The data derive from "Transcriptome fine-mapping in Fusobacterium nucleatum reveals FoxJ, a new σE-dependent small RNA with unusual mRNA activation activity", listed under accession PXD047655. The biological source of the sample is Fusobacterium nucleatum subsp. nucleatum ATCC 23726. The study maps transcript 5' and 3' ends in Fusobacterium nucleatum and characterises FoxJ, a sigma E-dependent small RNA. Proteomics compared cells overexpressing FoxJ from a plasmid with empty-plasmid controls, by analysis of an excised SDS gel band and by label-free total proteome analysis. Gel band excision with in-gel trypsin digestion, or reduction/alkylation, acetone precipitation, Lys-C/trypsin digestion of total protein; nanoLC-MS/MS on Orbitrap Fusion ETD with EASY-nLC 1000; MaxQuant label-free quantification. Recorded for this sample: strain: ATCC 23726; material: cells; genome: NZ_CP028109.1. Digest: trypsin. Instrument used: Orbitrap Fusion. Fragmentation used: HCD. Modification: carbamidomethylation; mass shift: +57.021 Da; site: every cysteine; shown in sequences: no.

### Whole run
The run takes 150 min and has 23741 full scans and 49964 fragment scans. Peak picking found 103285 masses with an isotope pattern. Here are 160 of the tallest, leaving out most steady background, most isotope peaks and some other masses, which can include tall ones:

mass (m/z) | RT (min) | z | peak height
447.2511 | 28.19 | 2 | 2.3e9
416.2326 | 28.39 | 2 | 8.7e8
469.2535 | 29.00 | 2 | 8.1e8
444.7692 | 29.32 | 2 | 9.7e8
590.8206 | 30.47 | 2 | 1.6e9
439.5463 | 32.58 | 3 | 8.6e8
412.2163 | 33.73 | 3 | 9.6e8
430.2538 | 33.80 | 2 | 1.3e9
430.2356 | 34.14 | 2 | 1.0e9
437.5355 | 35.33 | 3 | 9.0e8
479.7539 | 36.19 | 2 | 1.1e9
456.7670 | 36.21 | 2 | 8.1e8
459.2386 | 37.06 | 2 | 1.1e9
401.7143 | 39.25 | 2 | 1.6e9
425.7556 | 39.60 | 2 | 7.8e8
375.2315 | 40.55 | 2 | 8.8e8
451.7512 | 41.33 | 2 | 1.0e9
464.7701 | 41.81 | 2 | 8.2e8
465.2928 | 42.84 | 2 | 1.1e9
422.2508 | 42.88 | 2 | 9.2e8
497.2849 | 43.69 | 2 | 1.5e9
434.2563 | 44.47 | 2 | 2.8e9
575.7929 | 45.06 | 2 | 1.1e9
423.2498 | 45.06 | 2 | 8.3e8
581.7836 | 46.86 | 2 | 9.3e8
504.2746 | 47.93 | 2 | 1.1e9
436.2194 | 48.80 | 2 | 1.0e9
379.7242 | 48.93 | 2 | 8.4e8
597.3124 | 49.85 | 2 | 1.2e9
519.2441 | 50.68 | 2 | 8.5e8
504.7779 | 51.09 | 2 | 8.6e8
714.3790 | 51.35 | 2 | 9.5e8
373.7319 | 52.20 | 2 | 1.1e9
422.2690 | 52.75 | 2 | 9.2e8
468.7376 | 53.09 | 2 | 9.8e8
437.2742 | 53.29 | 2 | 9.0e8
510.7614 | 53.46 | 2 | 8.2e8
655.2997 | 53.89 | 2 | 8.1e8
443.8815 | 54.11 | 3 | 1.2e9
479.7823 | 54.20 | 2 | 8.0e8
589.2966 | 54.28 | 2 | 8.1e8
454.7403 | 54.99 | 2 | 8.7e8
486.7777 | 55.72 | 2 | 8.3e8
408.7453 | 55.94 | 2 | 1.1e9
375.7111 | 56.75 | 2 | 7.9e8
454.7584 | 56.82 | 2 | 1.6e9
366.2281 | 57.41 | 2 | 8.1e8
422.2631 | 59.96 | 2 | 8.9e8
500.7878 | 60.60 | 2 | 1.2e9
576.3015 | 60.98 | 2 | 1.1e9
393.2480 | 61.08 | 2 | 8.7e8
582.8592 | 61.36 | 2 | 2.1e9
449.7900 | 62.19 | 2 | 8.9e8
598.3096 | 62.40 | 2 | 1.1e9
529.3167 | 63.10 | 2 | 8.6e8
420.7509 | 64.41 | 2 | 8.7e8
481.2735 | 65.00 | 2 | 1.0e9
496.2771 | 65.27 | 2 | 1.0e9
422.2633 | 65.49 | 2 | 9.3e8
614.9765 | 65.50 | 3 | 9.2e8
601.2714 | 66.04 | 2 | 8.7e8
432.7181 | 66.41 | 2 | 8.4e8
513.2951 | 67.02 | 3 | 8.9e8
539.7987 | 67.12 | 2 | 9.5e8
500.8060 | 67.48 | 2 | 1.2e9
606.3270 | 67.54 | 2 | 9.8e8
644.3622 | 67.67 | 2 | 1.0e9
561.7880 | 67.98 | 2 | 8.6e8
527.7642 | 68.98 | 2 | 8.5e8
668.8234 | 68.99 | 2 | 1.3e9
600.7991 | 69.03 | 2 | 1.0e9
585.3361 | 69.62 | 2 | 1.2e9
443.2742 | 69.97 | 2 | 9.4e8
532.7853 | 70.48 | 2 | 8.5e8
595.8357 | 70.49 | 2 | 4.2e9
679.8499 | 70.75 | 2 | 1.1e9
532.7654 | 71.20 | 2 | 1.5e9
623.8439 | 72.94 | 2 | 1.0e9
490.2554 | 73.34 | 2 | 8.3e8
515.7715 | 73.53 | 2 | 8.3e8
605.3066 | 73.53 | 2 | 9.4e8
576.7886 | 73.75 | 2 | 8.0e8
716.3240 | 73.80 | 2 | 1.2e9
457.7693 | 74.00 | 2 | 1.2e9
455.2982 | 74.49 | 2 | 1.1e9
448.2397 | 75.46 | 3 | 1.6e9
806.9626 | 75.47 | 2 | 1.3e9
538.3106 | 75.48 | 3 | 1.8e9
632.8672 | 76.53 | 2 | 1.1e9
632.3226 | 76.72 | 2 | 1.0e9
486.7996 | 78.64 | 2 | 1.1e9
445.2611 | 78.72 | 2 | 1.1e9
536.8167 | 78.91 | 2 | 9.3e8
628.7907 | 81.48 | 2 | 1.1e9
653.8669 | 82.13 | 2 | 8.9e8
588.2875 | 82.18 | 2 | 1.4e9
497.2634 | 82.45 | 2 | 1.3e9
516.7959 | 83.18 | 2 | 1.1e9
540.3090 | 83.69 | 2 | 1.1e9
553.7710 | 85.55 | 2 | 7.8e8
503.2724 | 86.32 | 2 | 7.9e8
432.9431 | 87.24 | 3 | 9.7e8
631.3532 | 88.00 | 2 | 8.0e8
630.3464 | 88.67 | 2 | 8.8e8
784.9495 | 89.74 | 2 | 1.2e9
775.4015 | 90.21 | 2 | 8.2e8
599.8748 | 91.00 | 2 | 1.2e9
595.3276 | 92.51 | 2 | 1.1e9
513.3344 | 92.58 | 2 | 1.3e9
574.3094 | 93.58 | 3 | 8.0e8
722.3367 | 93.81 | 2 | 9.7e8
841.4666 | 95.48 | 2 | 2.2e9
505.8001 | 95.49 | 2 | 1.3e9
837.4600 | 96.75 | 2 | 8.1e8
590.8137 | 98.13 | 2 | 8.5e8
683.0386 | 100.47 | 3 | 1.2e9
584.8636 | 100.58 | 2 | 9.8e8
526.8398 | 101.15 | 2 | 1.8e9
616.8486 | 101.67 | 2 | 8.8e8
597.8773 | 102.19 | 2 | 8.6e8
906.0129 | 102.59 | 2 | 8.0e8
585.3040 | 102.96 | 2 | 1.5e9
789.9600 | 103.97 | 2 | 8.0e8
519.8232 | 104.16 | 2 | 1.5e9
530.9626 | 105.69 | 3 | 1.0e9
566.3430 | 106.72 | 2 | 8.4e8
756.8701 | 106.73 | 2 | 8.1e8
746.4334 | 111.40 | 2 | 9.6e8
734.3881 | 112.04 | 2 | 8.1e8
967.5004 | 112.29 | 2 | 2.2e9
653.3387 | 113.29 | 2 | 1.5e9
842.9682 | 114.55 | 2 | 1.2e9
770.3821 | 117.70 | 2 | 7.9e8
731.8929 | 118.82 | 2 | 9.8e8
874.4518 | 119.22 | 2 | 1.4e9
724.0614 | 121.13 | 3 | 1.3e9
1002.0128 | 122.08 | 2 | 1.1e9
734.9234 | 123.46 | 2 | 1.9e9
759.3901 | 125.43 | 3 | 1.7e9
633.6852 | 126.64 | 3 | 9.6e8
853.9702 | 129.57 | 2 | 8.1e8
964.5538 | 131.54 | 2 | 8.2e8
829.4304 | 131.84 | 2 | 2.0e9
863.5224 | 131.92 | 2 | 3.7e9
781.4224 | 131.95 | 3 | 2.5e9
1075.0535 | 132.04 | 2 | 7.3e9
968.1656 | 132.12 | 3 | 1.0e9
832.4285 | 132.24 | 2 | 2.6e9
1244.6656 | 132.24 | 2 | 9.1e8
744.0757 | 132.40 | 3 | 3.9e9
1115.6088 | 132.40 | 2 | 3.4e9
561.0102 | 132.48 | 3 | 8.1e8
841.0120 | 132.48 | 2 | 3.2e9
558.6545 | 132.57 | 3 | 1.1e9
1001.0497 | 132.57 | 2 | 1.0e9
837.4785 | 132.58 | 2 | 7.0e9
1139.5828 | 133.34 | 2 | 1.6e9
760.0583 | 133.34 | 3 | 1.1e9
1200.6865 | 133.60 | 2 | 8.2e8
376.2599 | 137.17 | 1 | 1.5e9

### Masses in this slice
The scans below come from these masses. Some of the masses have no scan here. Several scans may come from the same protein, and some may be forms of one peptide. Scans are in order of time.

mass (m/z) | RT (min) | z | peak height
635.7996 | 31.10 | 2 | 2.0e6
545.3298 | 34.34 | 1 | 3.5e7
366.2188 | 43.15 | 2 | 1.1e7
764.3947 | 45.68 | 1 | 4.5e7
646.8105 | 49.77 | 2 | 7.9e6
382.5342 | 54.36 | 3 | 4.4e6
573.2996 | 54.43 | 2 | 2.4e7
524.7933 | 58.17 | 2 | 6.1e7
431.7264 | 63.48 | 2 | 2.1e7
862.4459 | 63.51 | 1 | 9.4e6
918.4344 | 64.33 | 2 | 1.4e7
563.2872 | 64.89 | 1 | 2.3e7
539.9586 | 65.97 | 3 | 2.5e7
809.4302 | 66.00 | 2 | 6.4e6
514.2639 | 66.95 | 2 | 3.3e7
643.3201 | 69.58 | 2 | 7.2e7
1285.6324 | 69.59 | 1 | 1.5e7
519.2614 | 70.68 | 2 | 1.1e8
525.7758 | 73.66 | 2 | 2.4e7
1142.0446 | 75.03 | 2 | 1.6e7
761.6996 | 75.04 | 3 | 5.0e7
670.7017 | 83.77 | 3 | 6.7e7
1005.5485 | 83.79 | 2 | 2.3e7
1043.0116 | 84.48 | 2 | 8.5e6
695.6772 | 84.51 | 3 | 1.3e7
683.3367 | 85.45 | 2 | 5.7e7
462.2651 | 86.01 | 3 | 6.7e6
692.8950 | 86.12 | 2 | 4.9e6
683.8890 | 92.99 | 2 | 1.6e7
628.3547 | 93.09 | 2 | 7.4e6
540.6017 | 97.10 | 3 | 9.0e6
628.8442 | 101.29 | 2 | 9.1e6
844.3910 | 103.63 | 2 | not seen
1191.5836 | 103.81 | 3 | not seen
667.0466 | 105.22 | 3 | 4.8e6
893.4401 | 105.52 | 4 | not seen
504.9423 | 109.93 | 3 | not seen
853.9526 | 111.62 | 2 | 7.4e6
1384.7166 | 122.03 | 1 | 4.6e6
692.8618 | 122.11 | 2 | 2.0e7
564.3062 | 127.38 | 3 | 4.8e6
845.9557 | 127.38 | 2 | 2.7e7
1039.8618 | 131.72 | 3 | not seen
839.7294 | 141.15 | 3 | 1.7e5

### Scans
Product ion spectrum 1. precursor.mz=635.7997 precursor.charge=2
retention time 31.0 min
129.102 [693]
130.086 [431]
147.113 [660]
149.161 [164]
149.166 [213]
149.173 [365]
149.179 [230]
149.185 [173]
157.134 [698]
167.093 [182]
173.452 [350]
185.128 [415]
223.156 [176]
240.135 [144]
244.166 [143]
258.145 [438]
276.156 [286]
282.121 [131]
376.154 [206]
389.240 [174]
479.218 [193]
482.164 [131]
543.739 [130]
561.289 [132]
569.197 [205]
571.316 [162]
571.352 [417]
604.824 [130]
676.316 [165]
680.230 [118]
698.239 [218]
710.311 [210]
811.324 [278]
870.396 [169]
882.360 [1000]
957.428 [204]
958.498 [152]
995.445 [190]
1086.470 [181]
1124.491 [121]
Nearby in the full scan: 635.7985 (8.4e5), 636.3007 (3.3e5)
Matched peaks: none made
Call: no reliable match

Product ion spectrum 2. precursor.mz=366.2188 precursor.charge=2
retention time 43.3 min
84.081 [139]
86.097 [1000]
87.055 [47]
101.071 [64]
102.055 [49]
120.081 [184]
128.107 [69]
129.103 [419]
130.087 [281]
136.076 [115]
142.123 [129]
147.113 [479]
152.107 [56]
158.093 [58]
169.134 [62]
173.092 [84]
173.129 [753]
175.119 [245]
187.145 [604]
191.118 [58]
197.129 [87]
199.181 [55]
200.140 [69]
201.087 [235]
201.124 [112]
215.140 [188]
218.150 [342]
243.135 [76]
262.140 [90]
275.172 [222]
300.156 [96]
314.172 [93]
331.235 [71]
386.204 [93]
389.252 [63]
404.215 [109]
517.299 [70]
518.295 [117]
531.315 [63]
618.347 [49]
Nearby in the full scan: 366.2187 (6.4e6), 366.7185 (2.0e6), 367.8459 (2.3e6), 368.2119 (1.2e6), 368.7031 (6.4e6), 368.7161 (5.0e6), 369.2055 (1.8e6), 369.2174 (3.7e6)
Matched peaks:
mz,ion
147.11,y1
218.15,y2
275.17,y3
404.22,y4
517.30,y5
618.35,y6
215.14,b2
129.10,y1-18
130.09,y1-17
200.14,y2-18
201.12,y2-17
386.20,y4-18
197.13,b2-18
187.15,a2
243.14,int. LE
300.16,int. LEG
84.08,imm. K-17
86.10,imm. L/I
102.06,imm. E
Call: LTLEGAK (confidence 95%)

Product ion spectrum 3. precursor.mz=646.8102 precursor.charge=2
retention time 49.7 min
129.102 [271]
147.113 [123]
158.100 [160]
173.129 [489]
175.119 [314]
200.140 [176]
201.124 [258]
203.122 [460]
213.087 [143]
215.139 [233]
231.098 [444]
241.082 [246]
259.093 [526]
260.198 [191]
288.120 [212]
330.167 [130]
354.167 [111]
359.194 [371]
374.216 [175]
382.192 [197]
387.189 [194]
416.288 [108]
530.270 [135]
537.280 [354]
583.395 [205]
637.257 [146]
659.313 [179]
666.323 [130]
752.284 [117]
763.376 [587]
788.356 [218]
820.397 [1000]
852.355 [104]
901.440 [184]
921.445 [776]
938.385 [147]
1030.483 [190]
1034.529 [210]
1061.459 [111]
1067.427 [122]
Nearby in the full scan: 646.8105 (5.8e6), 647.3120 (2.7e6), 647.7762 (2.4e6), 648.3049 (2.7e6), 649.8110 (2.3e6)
Matched peaks:
mz,ion
175.12,y1
374.22,y3
537.28,y4
666.32,y5
763.38,y6
382.19,y6^2
820.40,y7
921.45,y8
1034.53,y9
259.09,b2
241.08,b2-18
354.17,b3-18
231.10,a2
215.14,int. LT
Call: EELTGPEYAQR (confidence 99%)

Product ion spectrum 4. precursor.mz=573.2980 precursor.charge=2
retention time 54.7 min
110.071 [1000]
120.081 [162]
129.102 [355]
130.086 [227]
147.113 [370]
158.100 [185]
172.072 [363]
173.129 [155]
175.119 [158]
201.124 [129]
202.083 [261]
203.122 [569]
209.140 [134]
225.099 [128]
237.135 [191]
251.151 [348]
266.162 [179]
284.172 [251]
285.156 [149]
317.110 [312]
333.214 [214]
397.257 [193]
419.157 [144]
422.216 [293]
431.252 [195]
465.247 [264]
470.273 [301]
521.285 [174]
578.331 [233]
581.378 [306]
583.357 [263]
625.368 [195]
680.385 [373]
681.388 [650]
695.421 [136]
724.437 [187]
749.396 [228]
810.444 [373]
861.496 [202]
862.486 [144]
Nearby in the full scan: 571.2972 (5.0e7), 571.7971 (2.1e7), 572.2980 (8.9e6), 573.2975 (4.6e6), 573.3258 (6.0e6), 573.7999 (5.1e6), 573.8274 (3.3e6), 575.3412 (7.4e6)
Matched peaks:
mz,ion
147.11,y1
333.21,y3
470.27,y4
583.36,y5
202.08,b2
317.11,b3
129.10,y1-18
130.09,y1-17
110.07,imm. H
120.08,imm. F
Call: SNDFVIHSVK (confidence 90%)
Likely also present: NGIHVIDLHK, 2+, precursor 573.33. Ions: b2 172.07, y2 284.17, b3 285.16, y3 397.26, b4 422.22, b5 521.29, y5 625.37, y6 724.44, b7 749.40, y7 861.50, b8 862.49

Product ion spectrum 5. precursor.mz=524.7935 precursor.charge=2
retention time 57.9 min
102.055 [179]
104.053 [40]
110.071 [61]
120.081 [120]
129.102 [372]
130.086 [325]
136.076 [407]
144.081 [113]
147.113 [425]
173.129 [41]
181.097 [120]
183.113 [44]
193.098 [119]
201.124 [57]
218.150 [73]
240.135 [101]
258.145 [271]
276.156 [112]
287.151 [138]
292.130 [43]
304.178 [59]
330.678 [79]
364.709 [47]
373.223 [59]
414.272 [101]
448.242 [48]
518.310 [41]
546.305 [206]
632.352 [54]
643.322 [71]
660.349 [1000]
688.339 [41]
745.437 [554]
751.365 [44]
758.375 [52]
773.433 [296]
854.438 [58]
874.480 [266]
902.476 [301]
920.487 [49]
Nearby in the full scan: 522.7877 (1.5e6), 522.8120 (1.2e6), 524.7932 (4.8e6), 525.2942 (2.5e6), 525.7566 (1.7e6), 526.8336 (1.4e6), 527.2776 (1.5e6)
Matched peaks:
mz,ion
147.11,y1
276.16,y2
304.18,b2
546.31,b4
660.35,b5
330.68,b5^2
773.43,b6
902.48,b7
129.10,y1-18
130.09,y1-17
258.15,y2-18
287.15,b2-17
643.32,b5-17
518.31,a4
632.35,a5
745.44,a6
874.48,a7
102.06,imm. E
120.08,imm. F
Call: FRIENIEK (confidence 99%)

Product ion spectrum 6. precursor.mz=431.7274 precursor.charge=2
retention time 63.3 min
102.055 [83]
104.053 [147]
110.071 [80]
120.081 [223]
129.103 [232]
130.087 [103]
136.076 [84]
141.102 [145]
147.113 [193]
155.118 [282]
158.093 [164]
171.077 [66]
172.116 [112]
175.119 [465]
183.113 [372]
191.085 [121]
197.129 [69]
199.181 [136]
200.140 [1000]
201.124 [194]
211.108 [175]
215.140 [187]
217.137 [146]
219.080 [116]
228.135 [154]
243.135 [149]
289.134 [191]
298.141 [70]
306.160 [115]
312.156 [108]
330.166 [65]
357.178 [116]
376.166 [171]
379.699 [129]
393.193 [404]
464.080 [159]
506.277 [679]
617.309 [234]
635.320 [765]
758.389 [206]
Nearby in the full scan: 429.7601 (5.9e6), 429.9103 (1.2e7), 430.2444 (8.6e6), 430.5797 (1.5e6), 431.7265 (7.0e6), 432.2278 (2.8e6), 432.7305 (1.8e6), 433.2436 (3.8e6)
Matched peaks:
mz,ion
175.12,y1
306.16,y2
393.19,y3
506.28,y4
635.32,y5
228.14,b2
357.18,b3
158.09,y1-17
289.13,y2-17
376.17,y3-17
617.31,y5-18
211.11,b2-17
200.14,a2
183.11,int. LS-18
191.09,int. SM-28
201.12,int. LS
215.14,int. LE-28
219.08,int. SM
243.14,int. LE
312.16,int. ELS-18
330.17,int. ELS
102.06,imm. E
104.05,imm. M
Call: NLELSMR (confidence 99%)

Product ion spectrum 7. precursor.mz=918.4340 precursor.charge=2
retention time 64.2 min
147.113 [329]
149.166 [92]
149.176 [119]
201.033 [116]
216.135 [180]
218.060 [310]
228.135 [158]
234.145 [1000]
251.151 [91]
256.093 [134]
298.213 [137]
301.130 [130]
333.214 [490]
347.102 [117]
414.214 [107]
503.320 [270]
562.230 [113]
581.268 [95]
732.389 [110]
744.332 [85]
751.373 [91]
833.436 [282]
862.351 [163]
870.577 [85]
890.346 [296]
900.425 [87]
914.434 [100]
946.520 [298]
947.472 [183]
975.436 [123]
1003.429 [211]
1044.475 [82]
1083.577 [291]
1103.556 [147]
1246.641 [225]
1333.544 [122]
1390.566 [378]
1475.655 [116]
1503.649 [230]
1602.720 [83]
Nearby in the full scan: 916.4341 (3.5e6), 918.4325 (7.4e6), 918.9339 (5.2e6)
Matched peaks:
mz,ion
147.11,y1
234.15,y2
333.21,y3
503.32,y5
732.39,y7
833.44,y8
946.52,y9
1083.58,y10
1246.64,y11
218.06,b2
347.10,b3
890.35,b8
1003.43,b9
1333.54,b12
1390.57,b13
1503.65,b14
1602.72,b15
216.14,y2-18
862.35,a8
975.44,a9
1475.66,a14
251.15,int. HL
301.13,int. YH
414.21,int. YHL
Call: GCESGVYHLTNDGIVSK (confidence 99%)

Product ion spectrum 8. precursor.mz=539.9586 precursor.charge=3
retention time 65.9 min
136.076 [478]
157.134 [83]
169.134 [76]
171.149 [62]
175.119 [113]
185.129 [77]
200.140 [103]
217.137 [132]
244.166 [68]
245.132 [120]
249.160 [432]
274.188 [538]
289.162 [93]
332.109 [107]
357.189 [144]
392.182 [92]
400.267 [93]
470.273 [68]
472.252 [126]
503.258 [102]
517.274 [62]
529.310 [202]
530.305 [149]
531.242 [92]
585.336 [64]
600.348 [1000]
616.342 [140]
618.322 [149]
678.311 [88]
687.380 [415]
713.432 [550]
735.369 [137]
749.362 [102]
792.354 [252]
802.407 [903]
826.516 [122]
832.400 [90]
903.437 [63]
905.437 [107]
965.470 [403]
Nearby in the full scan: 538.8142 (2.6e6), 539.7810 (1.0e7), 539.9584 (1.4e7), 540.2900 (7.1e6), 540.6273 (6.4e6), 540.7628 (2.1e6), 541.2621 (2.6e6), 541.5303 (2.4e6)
Matched peaks:
mz,ion
244.17,y2
400.27,y3
529.31,y4
600.35,y5
713.43,y6
826.52,y7
200.14,b2
531.24,b5
678.31,b6
792.35,b7
905.44,b8
332.11,int. SED
357.19,int. AER
470.27,int. LAER
Call: AKSEDFNLLAERPK (confidence 99%)

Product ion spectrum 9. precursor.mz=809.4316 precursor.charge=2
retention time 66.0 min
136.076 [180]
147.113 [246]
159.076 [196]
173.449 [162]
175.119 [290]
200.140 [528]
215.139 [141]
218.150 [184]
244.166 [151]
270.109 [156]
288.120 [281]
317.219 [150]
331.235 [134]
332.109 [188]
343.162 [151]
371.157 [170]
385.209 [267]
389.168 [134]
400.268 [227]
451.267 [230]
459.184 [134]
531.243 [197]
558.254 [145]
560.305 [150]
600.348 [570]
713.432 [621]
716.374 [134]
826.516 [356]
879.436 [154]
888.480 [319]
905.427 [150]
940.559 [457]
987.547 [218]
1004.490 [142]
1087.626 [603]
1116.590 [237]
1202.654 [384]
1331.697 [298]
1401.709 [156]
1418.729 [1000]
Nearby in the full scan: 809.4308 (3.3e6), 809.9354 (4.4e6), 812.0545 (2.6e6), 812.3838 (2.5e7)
The same neutral mass as scan 8, at another charge and at about the same time. Shared peaks include scan 8's b2, b5, y2, y3, y5, y6 and y7.
Matched peaks:
mz,ion
147.11,y1
244.17,y2
400.27,y3
600.35,y5
713.43,y6
826.52,y7
940.56,y8
1087.63,y9
1202.65,y10
1331.70,y11
1418.73,y12
200.14,b2
531.24,b5
1401.71,y12-17
332.11,int. SED
Call: AKSEDFNLLAERPK (confidence 99%)

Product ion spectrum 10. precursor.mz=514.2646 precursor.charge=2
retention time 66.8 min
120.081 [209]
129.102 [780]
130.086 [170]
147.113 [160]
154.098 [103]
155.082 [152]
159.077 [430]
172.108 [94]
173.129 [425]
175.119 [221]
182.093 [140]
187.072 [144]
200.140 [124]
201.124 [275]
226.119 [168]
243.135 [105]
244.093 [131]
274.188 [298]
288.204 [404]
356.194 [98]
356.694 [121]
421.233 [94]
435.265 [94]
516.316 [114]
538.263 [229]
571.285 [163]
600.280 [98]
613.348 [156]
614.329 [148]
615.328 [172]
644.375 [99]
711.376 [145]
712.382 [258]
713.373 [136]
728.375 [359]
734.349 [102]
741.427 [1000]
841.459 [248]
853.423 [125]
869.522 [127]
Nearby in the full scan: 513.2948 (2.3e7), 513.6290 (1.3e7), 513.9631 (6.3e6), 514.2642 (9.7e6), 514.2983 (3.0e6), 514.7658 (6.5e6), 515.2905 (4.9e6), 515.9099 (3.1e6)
Matched peaks:
mz,ion
147.11,y1
613.35,y4
728.38,y5
841.46,y6
421.23,y6^2
187.07,b2
571.29,b5
734.35,b6
129.10,y1-18
130.09,y1-17
159.08,a2
120.08,imm. F
Call: DAIDRYFK (confidence 99%)
Likely also present: QALENIKPQIEVR, 3+, precursor 513.30. Ions: y1 175.12, y2 274.19, y4 516.32, y5 644.38, y6 741.43, y7 869.52

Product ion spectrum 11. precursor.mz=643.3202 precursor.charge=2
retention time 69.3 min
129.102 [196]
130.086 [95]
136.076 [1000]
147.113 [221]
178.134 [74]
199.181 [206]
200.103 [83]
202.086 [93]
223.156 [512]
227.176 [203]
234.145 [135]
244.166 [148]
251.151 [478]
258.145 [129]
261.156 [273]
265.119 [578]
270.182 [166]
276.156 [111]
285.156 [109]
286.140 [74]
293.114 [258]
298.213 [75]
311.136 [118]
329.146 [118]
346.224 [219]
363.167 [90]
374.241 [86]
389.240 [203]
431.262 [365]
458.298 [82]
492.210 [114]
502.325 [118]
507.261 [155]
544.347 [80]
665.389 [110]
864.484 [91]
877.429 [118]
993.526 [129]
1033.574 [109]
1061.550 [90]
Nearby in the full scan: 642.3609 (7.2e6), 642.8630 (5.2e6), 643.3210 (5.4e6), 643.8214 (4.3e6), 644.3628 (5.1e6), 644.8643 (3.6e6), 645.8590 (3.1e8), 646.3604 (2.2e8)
Matched peaks:
mz,ion
147.11,y1
276.16,y2
389.24,y3
502.33,y4
665.39,y5
864.48,y7
993.53,y8
293.11,b2
129.10,y1-18
130.09,y1-17
258.15,y2-18
265.12,a2
311.14,int. EAQ-18
329.15,int. EAQ
363.17,int. AQY
492.21,int. EAQY
136.08,imm. Y
Call: YEEAQYILEK (confidence 99%)

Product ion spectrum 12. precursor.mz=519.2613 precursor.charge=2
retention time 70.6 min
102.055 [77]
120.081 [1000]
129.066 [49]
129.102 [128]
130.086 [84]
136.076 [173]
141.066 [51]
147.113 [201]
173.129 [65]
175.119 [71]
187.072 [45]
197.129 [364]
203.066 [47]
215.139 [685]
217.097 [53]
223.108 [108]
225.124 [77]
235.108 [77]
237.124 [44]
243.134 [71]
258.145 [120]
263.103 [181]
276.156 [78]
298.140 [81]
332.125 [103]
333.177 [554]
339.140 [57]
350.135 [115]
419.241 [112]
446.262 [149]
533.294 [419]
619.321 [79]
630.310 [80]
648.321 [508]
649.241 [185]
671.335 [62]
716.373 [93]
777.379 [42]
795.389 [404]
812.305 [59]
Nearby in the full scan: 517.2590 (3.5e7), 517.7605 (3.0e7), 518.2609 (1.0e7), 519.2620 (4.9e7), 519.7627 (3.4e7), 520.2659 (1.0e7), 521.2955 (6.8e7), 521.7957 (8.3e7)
Matched peaks:
mz,ion
147.11,y1
276.16,y2
333.18,y3
446.26,y4
533.29,y5
648.32,y6
795.39,y7
243.13,b2
129.10,y1-18
130.09,y1-17
258.15,y2-18
630.31,y6-18
777.38,y7-18
225.12,b2-18
102.06,a1
215.14,a2
187.07,int. GE
203.07,int. DS
235.11,int. FD-28
263.10,int. FD
332.13,int. FDS-18
350.14,int. FDS
120.08,imm. F
Call: ELFDSIGEK (confidence 99%)

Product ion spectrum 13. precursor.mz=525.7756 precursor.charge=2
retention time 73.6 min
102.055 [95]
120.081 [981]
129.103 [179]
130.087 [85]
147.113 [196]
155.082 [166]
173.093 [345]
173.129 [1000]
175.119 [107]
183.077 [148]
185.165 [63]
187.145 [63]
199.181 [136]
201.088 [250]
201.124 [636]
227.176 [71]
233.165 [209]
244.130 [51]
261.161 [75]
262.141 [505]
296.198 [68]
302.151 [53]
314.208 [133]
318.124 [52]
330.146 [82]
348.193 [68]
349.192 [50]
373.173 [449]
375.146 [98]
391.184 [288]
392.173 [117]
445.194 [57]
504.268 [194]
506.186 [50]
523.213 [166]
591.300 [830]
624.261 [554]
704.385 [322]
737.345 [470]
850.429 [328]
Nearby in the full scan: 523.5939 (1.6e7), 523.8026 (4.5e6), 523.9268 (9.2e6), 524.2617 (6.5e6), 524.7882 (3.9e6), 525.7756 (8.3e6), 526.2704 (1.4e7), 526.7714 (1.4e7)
Matched peaks:
mz,ion
175.12,y1
392.17,y3
523.21,y4
624.26,y5
737.35,y6
850.43,y7
201.12,b2
314.21,b3
318.12,y2-17
375.15,y3-17
506.19,y4-17
296.20,b3-18
173.13,a2
Call: SIILTMGCR (confidence 99%)
Likely also present: EAFLSIEDK, 2+, precursor 526.27. Ions: y1 147.11, b2 201.09, y2 262.14, y3 391.18, y4 504.27, y5 591.30, y6 704.39

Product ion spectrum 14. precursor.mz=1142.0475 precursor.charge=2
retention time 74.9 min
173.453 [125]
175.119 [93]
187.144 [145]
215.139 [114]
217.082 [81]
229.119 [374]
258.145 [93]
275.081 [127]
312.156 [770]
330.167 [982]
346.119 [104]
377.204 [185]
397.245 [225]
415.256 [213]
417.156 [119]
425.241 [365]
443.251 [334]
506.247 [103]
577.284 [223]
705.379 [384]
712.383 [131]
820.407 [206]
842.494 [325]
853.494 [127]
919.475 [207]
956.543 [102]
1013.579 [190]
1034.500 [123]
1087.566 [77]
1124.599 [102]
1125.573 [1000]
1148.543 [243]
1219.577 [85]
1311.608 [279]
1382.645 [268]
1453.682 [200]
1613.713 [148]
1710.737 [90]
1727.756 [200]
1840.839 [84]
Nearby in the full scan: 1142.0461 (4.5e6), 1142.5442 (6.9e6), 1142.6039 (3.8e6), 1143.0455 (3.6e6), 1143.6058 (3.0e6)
Matched peaks:
mz,ion
377.20,y3
506.25,y4
577.28,y5
705.38,y6
820.41,y7
919.48,y8
1034.50,y9
1148.54,y10
1311.61,y11
1382.65,y12
1453.68,y13
1613.71,y14
1727.76,y15
1840.84,y16
229.12,b2
330.17,b3
443.25,b4
258.15,y2-18
1710.74,y15-17
312.16,b3-18
425.24,b4-18
415.26,a4
187.14,int. TI-28
215.14,int. TI
217.08,int. DT
275.08,int. NC
346.12,int. NCA
417.16,int. NCAA
Call: IDTIINCAAYNDVDKAETEK (confidence 99%)

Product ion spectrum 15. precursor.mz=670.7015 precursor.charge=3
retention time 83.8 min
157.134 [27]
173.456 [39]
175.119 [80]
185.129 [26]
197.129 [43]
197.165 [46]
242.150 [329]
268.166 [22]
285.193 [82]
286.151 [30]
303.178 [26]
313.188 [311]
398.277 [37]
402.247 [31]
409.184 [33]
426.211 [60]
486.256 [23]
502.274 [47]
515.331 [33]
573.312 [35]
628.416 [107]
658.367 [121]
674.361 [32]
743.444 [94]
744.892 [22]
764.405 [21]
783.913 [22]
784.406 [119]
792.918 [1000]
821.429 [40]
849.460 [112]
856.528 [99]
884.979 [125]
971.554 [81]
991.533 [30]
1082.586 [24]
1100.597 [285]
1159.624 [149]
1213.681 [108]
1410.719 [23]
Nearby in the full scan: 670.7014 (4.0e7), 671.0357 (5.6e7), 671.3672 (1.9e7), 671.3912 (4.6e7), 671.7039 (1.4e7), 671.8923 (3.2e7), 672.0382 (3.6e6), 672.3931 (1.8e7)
Matched peaks:
mz,ion
175.12,y1
303.18,y2
502.27,y5
573.31,y6
674.36,y7
821.43,y8
991.53,y10
1159.62,y12
658.37,y13^2
792.92,y16^2
849.46,y17^2
884.98,y18^2
242.15,b3
313.19,b4
286.15,y2-17
783.91,y16-18^2
784.41,y16-17^2
285.19,a4
157.13,int. AI-28
185.13,int. AI
268.17,int. IPG
426.21,int. PGDR
Call: GAIAIPGDRPAGIFTAGAAQR (confidence 99%)
Likely also present: KIEDIDLIVAGR, 2+, precursor 671.39. Ions: y4 402.25, b4 486.26, y5 515.33, y6 628.42, y7 743.44, y8 856.53, y9 971.55, y10 1100.60, y11 1213.68

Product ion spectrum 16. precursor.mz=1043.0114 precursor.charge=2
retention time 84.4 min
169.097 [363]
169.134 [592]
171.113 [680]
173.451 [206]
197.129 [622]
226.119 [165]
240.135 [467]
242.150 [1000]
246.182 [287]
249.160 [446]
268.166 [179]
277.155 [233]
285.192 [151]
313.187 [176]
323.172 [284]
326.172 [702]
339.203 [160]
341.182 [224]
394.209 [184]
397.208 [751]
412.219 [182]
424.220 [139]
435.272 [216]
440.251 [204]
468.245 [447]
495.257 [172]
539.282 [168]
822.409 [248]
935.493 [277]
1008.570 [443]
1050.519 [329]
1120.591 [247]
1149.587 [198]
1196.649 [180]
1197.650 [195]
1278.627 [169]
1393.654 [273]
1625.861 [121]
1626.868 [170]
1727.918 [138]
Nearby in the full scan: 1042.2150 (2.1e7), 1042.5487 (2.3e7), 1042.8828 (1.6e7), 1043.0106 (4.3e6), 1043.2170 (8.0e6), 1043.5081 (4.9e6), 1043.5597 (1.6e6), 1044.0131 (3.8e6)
Matched peaks:
mz,ion
435.27,y3
822.41,y7
935.49,y8
1050.52,y9
1149.59,y10
1278.63,y11
1393.65,y12
277.16,b2
249.16,a2
Call: YIATDKDEVDITNGDFLR (confidence 90%)

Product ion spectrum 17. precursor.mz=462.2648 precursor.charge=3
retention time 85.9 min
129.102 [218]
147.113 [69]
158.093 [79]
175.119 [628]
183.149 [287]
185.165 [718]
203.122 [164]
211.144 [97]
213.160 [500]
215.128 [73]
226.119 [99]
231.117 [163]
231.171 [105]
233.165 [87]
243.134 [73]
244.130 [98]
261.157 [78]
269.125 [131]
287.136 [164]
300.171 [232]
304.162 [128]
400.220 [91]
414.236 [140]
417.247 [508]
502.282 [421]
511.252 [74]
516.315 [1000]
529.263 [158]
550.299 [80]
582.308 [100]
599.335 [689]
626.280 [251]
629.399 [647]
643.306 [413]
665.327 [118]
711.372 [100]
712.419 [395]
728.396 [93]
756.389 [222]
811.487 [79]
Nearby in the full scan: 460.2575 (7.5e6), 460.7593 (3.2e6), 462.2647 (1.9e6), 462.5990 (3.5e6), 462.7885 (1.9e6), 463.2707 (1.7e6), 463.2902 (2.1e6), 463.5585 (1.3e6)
Matched peaks:
mz,ion
175.12,y1
304.16,y2
417.25,y3
516.32,y4
629.40,y5
244.13,b2
414.24,b4
529.26,b5
643.31,b6
756.39,b7
158.09,y1-17
287.14,y2-17
400.22,y3-17
226.12,b2-18
511.25,b5-18
626.28,b6-17
728.40,a7
185.17,int. LV-28
213.16,int. LV
243.13,int. IE
Call: KN(deam)GIDNILVIER (confidence 95%)

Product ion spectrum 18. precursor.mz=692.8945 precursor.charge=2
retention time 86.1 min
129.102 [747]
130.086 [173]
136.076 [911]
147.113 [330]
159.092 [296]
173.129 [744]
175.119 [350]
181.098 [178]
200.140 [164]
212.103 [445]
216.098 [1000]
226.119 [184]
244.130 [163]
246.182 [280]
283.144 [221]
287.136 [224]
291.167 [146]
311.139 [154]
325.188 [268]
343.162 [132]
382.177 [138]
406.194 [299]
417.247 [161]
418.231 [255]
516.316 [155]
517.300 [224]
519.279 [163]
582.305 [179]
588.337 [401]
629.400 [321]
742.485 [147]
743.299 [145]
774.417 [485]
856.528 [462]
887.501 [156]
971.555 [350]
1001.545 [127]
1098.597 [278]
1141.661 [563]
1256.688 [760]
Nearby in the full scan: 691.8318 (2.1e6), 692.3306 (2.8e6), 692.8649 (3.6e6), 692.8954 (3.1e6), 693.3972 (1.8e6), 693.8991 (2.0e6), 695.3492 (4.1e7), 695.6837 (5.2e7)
Same neutral mass as scan 17, at another charge and at about the same time. Recurring here: that scan's b2, y1, y3, y4 and y5.
Matched peaks:
mz,ion
175.12,y1
417.25,y3
516.32,y4
629.40,y5
742.49,y6
856.53,y7
971.56,y8
1141.66,y10
1256.69,y11
244.13,b2
287.14,y2-17
226.12,b2-18
283.14,b3-18
343.16,int. IDN
Call: KN(deam)GIDNILVIER (confidence 99%)

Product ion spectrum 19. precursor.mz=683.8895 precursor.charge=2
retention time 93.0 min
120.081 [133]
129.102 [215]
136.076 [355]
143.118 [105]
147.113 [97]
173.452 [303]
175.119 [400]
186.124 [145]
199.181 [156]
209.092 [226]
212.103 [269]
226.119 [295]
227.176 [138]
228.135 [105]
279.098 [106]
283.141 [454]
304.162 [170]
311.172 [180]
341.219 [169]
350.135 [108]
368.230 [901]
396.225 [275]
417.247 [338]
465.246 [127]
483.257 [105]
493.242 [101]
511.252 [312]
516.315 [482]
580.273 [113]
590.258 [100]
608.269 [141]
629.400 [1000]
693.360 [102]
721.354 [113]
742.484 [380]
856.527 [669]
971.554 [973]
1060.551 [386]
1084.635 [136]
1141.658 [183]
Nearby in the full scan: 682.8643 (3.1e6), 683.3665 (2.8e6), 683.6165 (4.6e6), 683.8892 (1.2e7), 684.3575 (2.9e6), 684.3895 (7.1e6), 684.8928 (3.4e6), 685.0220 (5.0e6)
Matched peaks:
mz,ion
175.12,y1
304.16,y2
417.25,y3
516.32,y4
629.40,y5
742.48,y6
856.53,y7
971.55,y8
1084.64,y9
1141.66,y10
226.12,b2
283.14,b3
396.23,b4
511.25,b5
209.09,b2-17
493.24,b5-18
608.27,b6-17
721.35,b7-17
368.23,a4
483.26,a5
199.18,int. IL-28
227.18,int. IL
228.14,int. NI
341.22,int. NIL
Call: KN(-nh3)GIDNILVIER (confidence 35%)

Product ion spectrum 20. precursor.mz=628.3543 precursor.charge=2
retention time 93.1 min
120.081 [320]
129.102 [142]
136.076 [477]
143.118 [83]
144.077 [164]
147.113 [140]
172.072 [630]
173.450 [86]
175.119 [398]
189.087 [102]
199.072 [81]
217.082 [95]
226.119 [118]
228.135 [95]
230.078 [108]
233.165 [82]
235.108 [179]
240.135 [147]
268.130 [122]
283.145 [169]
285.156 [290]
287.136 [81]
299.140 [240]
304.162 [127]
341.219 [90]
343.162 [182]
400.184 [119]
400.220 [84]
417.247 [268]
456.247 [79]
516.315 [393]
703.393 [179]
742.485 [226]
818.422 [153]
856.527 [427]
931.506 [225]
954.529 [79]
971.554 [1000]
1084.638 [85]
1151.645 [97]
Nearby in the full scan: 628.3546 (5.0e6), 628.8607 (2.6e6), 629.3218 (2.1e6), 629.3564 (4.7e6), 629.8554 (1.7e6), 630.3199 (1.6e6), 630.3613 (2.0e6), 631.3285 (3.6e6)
Against scan 17, the neutral mass is about 129.08 Da lighter. The peaks in common include that scan's y1, y2, y3 and y4. Moved by the same mass: that scan's b4 to 285.16 (b3 here), b5 to 400.18 (b4 here).
Matched peaks:
mz,ion
175.12,y1
304.16,y2
417.25,y3
516.32,y4
742.49,y6
856.53,y7
971.55,y8
1084.64,y9
172.07,b2
285.16,b3
400.18,b4
287.14,y2-17
400.22,y3-17
954.53,y8-17
268.13,b3-17
144.08,a2
228.14,int. NI
230.08,int. DN
341.22,int. NIL
343.16,int. IDN
456.25,int. IDNI
Call: NGIDNILVIER (confidence 99%)

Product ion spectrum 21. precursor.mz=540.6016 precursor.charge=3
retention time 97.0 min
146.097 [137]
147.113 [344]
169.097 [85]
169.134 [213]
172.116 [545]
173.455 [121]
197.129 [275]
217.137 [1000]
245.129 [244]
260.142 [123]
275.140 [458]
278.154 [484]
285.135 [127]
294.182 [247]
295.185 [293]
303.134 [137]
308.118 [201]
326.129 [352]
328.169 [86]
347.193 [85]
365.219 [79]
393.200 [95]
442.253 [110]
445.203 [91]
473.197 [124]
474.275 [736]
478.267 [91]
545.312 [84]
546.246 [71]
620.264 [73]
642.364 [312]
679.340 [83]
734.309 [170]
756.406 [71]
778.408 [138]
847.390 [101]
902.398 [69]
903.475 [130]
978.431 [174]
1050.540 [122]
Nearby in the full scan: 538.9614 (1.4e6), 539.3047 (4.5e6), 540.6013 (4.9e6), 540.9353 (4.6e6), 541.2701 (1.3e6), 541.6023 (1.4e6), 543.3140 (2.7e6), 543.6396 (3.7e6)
Matched peaks: none made
Call: unidentified

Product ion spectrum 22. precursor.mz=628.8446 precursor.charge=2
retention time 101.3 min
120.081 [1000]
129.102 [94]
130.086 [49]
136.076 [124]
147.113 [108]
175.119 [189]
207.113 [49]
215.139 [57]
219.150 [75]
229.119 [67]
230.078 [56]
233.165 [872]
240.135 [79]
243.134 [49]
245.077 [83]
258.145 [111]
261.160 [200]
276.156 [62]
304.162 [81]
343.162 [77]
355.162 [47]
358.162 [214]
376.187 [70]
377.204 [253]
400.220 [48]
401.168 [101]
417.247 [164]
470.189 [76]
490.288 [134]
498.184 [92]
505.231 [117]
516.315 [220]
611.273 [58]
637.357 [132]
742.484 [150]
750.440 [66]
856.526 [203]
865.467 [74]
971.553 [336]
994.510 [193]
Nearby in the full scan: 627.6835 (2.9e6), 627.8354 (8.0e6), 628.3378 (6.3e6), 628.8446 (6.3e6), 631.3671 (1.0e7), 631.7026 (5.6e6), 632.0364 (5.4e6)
Compared with scan 20, the neutral mass is about 0.98 Da heavier. Recurring here: that scan's y1, y2, y3, y4, y6, y7 and y8. Shifted by that mass: scan 20's b4 to 401.17.
Matched peaks:
mz,ion
175.12,y1
304.16,y2
417.25,y3
516.32,y4
742.48,y6
856.53,y7
971.55,y8
401.17,b4
400.22,y3-17
498.18,b5-17
611.27,b6-17
258.15,a3
343.16,int. IDN
Call: N(deam)GIDNILVIER (confidence 95%)

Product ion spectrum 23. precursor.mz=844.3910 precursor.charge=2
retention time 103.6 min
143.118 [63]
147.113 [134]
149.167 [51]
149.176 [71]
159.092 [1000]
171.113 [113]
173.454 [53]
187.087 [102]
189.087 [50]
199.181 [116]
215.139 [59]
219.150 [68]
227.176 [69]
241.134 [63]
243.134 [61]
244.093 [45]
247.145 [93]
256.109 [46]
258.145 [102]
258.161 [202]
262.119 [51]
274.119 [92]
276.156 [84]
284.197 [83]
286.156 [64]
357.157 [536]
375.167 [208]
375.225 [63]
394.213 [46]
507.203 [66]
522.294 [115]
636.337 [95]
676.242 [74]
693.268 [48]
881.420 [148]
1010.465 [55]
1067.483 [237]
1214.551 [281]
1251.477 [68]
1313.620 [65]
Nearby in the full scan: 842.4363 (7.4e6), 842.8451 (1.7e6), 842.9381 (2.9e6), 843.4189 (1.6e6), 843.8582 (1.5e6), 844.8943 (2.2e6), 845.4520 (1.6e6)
Matched peaks:
mz,ion
147.11,y1
276.16,y2
375.23,y3
522.29,y4
636.34,y5
881.42,y8
1010.47,y9
1067.48,y10
1214.55,y11
1313.62,y12
189.09,b2
375.17,b3
258.15,y2-18
357.16,b3-18
219.15,int. VF-28
244.09,int. GEG
247.15,int. VF
256.11,int. SW-18
258.16,int. WV-28
262.12,int. NF
274.12,int. SW
286.16,int. WV
159.09,imm. W
Call: TSWVFGEGGMNFVEK (confidence 99%)

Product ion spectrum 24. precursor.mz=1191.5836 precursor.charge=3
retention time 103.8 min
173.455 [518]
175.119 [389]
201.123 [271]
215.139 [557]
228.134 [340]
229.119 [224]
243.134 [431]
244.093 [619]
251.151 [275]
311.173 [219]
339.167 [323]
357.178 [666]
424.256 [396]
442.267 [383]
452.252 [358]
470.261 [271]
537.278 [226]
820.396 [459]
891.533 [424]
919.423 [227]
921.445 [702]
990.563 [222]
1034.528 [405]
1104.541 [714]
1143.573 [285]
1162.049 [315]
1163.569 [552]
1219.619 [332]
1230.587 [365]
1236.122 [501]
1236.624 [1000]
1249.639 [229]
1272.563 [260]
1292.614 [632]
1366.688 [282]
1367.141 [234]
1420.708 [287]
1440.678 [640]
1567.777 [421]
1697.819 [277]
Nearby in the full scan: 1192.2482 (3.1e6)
Matched peaks:
mz,ion
175.12,y1
537.28,y4
820.40,y7
921.45,y8
1034.53,y9
1163.57,y10
1292.61,y11
1420.71,y12
1567.78,y13
1104.54,y19^2
1162.05,y20^2
1230.59,y21^2
1367.14,y23^2
243.13,b2
357.18,b4
470.26,b5
1249.64,b11
339.17,b4-18
452.25,b5-18
215.14,a2
442.27,a5
228.13,int. LGG
251.15,int. IH
Call: ELGGILQQCIHN(deam)GFGLHEFKEELTGPEYAQR at M+1 (confidence 90%)

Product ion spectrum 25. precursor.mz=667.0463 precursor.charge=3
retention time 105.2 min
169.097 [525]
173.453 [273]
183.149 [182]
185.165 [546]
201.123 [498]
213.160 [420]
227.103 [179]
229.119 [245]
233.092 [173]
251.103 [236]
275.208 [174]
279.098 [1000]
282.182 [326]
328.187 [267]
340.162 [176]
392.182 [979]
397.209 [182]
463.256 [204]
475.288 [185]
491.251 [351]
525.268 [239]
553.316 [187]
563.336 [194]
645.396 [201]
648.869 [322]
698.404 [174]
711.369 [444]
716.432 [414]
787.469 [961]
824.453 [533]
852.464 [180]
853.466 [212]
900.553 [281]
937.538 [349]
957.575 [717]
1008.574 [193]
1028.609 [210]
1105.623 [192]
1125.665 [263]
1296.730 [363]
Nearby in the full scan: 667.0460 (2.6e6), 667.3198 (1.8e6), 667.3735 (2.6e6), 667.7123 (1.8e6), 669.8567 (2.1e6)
Matched peaks:
mz,ion
275.21,y2
475.29,y4
645.40,y6
716.43,y7
787.47,y8
900.55,y9
957.58,y10
1028.61,y11
1125.67,y12
563.34,y12^2
1296.73,y15
648.87,y15^2
698.40,y16^2
279.10,b2
392.18,b3
491.25,b4
251.10,a2
463.26,a4
169.10,int. PA
185.17,int. LV-28
213.16,int. LV
328.19,int. DLV
Call: YDLVIVGGGPAGLAAAVEAKK (confidence 99%)
Likely also present: DLPAILSVGASYK, 2+, precursor 667.37. Ions: b2 229.12, b4 397.21, y5 525.27, y7 711.37, y8 824.45, b10 937.54, y10 1008.57, y11 1105.62

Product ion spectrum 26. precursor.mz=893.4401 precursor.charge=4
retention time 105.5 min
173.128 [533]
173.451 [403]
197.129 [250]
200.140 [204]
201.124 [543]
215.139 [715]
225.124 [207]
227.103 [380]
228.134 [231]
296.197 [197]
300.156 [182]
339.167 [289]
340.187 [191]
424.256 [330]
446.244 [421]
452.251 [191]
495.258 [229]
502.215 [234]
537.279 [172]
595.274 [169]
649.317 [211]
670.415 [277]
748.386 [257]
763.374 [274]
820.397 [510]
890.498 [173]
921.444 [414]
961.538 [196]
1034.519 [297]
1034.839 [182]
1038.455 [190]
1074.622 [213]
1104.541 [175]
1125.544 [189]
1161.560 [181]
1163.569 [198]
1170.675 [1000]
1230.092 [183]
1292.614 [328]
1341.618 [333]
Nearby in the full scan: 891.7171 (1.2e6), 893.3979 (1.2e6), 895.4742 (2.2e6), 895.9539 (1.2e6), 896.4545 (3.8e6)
Compared with scan 3, the neutral mass is about 2278.13 Da heavier. The peaks in common include that scan's y4, y6, y7, y8 and y9.
Matched peaks:
mz,ion
537.28,y4
763.37,y6
820.40,y7
921.44,y8
1034.52,y9
1163.57,y10
1292.61,y11
1104.54,y19^2
1161.56,y20^2
1230.09,y21^2
300.16,b3
225.12,b2-18
339.17,b4-18
452.25,b5-18
215.14,a2
228.13,int. LGG
Call: ELGGILQQCIHNGFGLHEFKEELTGPEYAQR (confidence 90%)

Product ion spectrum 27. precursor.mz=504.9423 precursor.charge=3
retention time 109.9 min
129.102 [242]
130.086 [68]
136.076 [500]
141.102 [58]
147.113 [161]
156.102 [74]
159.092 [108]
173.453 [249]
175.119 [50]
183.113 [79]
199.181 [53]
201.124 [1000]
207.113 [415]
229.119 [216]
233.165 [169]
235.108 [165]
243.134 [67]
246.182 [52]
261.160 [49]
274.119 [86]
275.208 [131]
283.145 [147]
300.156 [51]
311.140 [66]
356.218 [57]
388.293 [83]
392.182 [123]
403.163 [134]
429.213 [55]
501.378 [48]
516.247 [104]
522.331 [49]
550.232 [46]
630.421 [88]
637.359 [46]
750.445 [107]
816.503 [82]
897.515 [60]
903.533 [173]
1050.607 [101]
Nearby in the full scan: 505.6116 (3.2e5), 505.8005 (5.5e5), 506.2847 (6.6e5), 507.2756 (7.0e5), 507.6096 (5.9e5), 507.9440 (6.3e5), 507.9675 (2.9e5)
Matched peaks:
mz,ion
147.11,y1
275.21,y2
388.29,y3
501.38,y4
630.42,y5
816.50,y6
903.53,y7
1050.61,y8
229.12,b2
300.16,b3
129.10,y1-18
130.09,y1-17
201.12,a2
207.11,int. AY-28
235.11,int. AY
243.13,int. EL
274.12,int. SW
283.15,int. YF-28
311.14,int. YF
356.22,int. ELI
403.16,int. SWE
429.21,int. WEL
516.25,int. SWEL
550.23,int. FSWE
136.08,imm. Y
159.09,imm. W
Call: DLAYFSWELIKK (confidence 99%)

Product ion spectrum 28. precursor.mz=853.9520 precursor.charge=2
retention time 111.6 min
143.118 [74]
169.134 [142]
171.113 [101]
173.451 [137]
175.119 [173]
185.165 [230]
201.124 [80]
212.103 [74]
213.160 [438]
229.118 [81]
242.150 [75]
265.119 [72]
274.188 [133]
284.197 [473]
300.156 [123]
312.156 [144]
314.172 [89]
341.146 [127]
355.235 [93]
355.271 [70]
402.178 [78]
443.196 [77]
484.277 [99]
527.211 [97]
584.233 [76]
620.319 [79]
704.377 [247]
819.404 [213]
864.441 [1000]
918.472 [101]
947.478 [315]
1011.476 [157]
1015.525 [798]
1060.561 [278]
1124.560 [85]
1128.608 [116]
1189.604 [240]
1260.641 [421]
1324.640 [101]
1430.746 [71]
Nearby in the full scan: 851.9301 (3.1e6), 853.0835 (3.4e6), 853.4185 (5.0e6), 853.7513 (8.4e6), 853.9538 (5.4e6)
Matched peaks:
mz,ion
175.12,y1
620.32,y6
864.44,y8
1011.48,y9
1124.56,y10
1324.64,y12
213.16,b2
284.20,b3
947.48,y9-64
1060.56,y10-64
1189.60,y11-64
1260.64,y12-64
1430.75,y14-64
185.17,a2
242.15,int. AVA
300.16,int. VAE
314.17,int. AEL
355.24,int. LAVA
Call: VLAVAELM(ox)PFSGGLMR (confidence 99%)

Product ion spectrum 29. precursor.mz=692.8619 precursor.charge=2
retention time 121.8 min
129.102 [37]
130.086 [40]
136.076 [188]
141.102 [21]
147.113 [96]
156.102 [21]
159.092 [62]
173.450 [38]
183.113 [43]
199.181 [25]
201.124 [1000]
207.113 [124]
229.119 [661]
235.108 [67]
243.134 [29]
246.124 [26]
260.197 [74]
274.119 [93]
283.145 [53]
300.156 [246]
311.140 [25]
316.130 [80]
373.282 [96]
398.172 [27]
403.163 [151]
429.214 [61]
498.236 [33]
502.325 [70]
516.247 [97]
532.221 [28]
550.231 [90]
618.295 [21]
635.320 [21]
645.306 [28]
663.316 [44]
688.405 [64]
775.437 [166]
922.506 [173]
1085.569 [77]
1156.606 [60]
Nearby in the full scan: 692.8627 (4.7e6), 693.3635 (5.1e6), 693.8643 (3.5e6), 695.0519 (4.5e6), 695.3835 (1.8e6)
Relative to scan 27, this peptide measures about 128.10 Da lighter. Shared peaks include that scan's b2, b3 and y1. Moved by the same mass: scan 27's y3 to 260.20 (y2 here), y4 to 373.28 (y3 here), y5 to 502.33 (y4 here), y6 to 688.41 (y5 here), y7 to 775.44 (y6 here).
Matched peaks:
mz,ion
147.11,y1
260.20,y2
373.28,y3
502.33,y4
688.41,y5
775.44,y6
922.51,y7
1085.57,y8
1156.61,y9
229.12,b2
300.16,b3
129.10,y1-18
130.09,y1-17
201.12,a2
207.11,int. AY-28
235.11,int. AY
243.13,int. EL
246.12,int. SW-28
274.12,int. SW
283.15,int. YF-28
311.14,int. YF
316.13,int. WE
398.17,int. YFS
403.16,int. SWE
429.21,int. WEL
516.25,int. SWEL
550.23,int. FSWE
136.08,imm. Y
159.09,imm. W
Call: DLAYFSWELIK (confidence 99%)

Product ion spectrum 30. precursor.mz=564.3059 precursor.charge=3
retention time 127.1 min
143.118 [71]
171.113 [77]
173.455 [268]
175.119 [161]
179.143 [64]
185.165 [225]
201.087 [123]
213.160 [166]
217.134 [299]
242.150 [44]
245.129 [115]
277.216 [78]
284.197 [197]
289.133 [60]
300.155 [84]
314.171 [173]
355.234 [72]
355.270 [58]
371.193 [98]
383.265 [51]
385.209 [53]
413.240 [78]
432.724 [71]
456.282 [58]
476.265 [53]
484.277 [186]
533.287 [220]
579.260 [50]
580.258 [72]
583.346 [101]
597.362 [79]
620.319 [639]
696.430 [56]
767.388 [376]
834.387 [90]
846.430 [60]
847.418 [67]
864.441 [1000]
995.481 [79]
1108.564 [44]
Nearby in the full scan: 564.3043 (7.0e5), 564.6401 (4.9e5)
Against scan 28, this peptide measures about 15.99 Da lighter. Shared peaks include scan 28's b2, b3, y1, y6 and y8. Moved by the same mass: scan 28's y9 to 995.48, y10 to 1108.56.
Matched peaks:
mz,ion
175.12,y1
476.27,y4
533.29,y5
620.32,y6
767.39,y7
864.44,y8
432.72,y8^2
995.48,y9
1108.56,y10
213.16,b2
284.20,b3
383.27,b4
583.35,b6
696.43,b7
289.13,y2-17
846.43,y8-18
847.42,y8-17
185.17,a2
355.27,a4
143.12,int. AV-28
171.11,int. AV
201.09,int. AE
217.13,int. PF-28
242.15,int. AVA
245.13,int. PF
300.16,int. VAE
314.17,int. AEL
355.23,int. LAVA
371.19,int. AVAE
413.24,int. VAEL
Call: VLAVAELMPFSGGLMR (confidence 99%)

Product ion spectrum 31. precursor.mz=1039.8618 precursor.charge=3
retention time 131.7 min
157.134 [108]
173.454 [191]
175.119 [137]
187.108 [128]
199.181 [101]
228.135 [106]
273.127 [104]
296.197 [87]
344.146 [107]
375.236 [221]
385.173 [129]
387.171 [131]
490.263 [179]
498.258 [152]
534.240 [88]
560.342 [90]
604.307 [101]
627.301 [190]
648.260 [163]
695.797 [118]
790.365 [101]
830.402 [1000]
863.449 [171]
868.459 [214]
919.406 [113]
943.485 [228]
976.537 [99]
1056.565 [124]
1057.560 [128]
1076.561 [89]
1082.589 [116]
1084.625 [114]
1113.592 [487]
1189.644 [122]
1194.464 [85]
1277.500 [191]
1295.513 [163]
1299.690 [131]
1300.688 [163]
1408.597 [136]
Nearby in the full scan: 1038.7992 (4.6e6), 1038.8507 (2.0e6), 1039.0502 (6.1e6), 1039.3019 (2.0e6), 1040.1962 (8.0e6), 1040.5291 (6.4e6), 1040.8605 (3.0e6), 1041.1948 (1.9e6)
Matched peaks:
mz,ion
175.12,y1
375.24,y3
490.26,y4
604.31,y5
830.40,y7
943.49,y8
1056.57,y9
1113.59,y10
1299.69,y12
157.13,a2
187.11,int. SV
385.17,int. PGTE
498.26,int. PGTEI
627.30,int. PGTEIE
1057.56,y9 iso1
1300.69,y12 iso1
Call: AIPGTEIEYECDTLLLSVGLIPENDISR (confidence 90%)

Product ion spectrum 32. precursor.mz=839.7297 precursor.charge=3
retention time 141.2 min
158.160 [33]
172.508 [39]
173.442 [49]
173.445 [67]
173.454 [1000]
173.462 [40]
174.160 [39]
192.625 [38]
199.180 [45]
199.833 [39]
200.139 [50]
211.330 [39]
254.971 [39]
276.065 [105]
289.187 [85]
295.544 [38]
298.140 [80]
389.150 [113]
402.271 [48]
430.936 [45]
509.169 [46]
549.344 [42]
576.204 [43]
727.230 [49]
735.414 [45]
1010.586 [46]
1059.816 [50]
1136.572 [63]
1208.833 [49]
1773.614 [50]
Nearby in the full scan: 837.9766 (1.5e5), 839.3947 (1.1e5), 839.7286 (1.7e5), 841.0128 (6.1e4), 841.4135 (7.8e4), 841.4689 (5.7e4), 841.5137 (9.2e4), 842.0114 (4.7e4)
Matched peaks: none made
Call: no peptide assigned

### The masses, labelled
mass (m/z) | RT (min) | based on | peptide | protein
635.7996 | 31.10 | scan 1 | no label | -
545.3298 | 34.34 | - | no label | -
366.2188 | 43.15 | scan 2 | LTLEGAK | Pyridine nucleotide-disulfide oxidoreductase (D5RC45)
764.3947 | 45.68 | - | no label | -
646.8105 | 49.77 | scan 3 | EELTGPEYAQR | Pyridine nucleotide-disulfide oxidoreductase (D5RC45)
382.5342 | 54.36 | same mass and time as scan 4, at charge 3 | SNDFVIHSVK | Pyridine nucleotide-disulfide oxidoreductase (D5RC45)
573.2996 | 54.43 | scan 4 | SNDFVIHSVK | Pyridine nucleotide-disulfide oxidoreductase (D5RC45)
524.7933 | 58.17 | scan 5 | FRIENIEK | Pyridine nucleotide-disulfide oxidoreductase (D5RC45)
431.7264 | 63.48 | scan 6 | NLELSMR | Pyridine nucleotide-disulfide oxidoreductase (D5RC45)
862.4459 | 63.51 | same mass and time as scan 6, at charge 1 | NLELSMR | Pyridine nucleotide-disulfide oxidoreductase (D5RC45)
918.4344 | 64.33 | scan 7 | GCESGVYHLTNDGIVSK | rfbD
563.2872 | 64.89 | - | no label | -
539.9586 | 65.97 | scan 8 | AKSEDFNLLAERPK | rfbD
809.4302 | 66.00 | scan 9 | AKSEDFNLLAERPK | rfbD
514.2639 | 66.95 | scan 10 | DAIDRYFK | rfbD
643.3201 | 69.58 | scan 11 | YEEAQYILEK | rfbD
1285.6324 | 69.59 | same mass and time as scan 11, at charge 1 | YEEAQYILEK | rfbD
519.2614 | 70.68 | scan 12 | ELFDSIGEK | rfbD
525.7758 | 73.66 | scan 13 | SIILTMGCR | Pyridine nucleotide-disulfide oxidoreductase (D5RC45)
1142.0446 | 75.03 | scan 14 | IDTIINCAAYNDVDKAETEK | rfbD
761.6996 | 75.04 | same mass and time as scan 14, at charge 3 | IDTIINCAAYNDVDKAETEK | rfbD
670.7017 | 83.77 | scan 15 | GAIAIPGDRPAGIFTAGAAQR | Pyridine nucleotide-disulfide oxidoreductase (D5RC45)
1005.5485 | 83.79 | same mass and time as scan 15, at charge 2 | GAIAIPGDRPAGIFTAGAAQR | Pyridine nucleotide-disulfide oxidoreductase (D5RC45)
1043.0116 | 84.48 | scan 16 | YIATDKDEVDITNGDFLR | rfbD
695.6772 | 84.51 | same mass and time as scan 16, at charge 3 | YIATDKDEVDITNGDFLR | rfbD
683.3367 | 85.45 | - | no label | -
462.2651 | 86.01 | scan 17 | KN(deam)GIDNILVIER | Pyridine nucleotide-disulfide oxidoreductase (D5RC45)
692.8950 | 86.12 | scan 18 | KN(deam)GIDNILVIER | Pyridine nucleotide-disulfide oxidoreductase (D5RC45)
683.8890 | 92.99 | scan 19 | KN(-nh3)GIDNILVIER (only a guess) | Pyridine nucleotide-disulfide oxidoreductase (D5RC45), if the peptide is right
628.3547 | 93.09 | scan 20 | NGIDNILVIER | Pyridine nucleotide-disulfide oxidoreductase (D5RC45)
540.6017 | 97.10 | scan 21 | no label | -
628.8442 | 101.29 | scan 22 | N(deam)GIDNILVIER | Pyridine nucleotide-disulfide oxidoreductase (D5RC45)
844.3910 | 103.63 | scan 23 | TSWVFGEGGMNFVEK | rfbD
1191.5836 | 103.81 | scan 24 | ELGGILQQCIHN(deam)GFGLHEFKEELTGPEYAQR at M+1 | Pyridine nucleotide-disulfide oxidoreductase (D5RC45)
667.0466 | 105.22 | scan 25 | YDLVIVGGGPAGLAAAVEAKK | Pyridine nucleotide-disulfide oxidoreductase (D5RC45)
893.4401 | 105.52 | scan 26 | ELGGILQQCIHNGFGLHEFKEELTGPEYAQR | Pyridine nucleotide-disulfide oxidoreductase (D5RC45)
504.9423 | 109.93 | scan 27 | DLAYFSWELIKK | rfbD
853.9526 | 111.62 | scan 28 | VLAVAELM(ox)PFSGGLMR | Pyridine nucleotide-disulfide oxidoreductase (D5RC45)
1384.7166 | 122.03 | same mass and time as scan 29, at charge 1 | DLAYFSWELIK | rfbD
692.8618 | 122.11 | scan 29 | DLAYFSWELIK | rfbD
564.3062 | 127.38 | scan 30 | VLAVAELMPFSGGLMR | Pyridine nucleotide-disulfide oxidoreductase (D5RC45)
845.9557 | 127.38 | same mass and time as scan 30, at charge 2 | VLAVAELMPFSGGLMR | Pyridine nucleotide-disulfide oxidoreductase (D5RC45)
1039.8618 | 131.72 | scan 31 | AIPGTEIEYECDTLLLSVGLIPENDISR | Pyridine nucleotide-disulfide oxidoreductase (D5RC45)
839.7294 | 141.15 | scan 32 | no label | -

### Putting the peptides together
- Scans 2, 3, 4, 5, 6, 13, 15, 17, 18, 20, 22, 24, 25, 26, 28, 30 and 31: 13 peptides of Pyridine nucleotide-disulfide oxidoreductase (HMPREF0397_0780, D5RC45). These scans cover residues 5-36, 39-69, 112-120, 125-145, 174-196, 238-265, 348-362 and 376-385 of its 421 residues. Scan 19 may belong here too.
- Scans 7, 8, 9, 10, 11, 12, 14, 16, 23, 27 and 29: 10 peptides of dTDP-4-dehydrorhamnose reductase (rfbD, D5RFH7). These scans cover residues 17-43, 55-74, 164-178, 204-242, 252-265 and 287-294 of its 307 residues.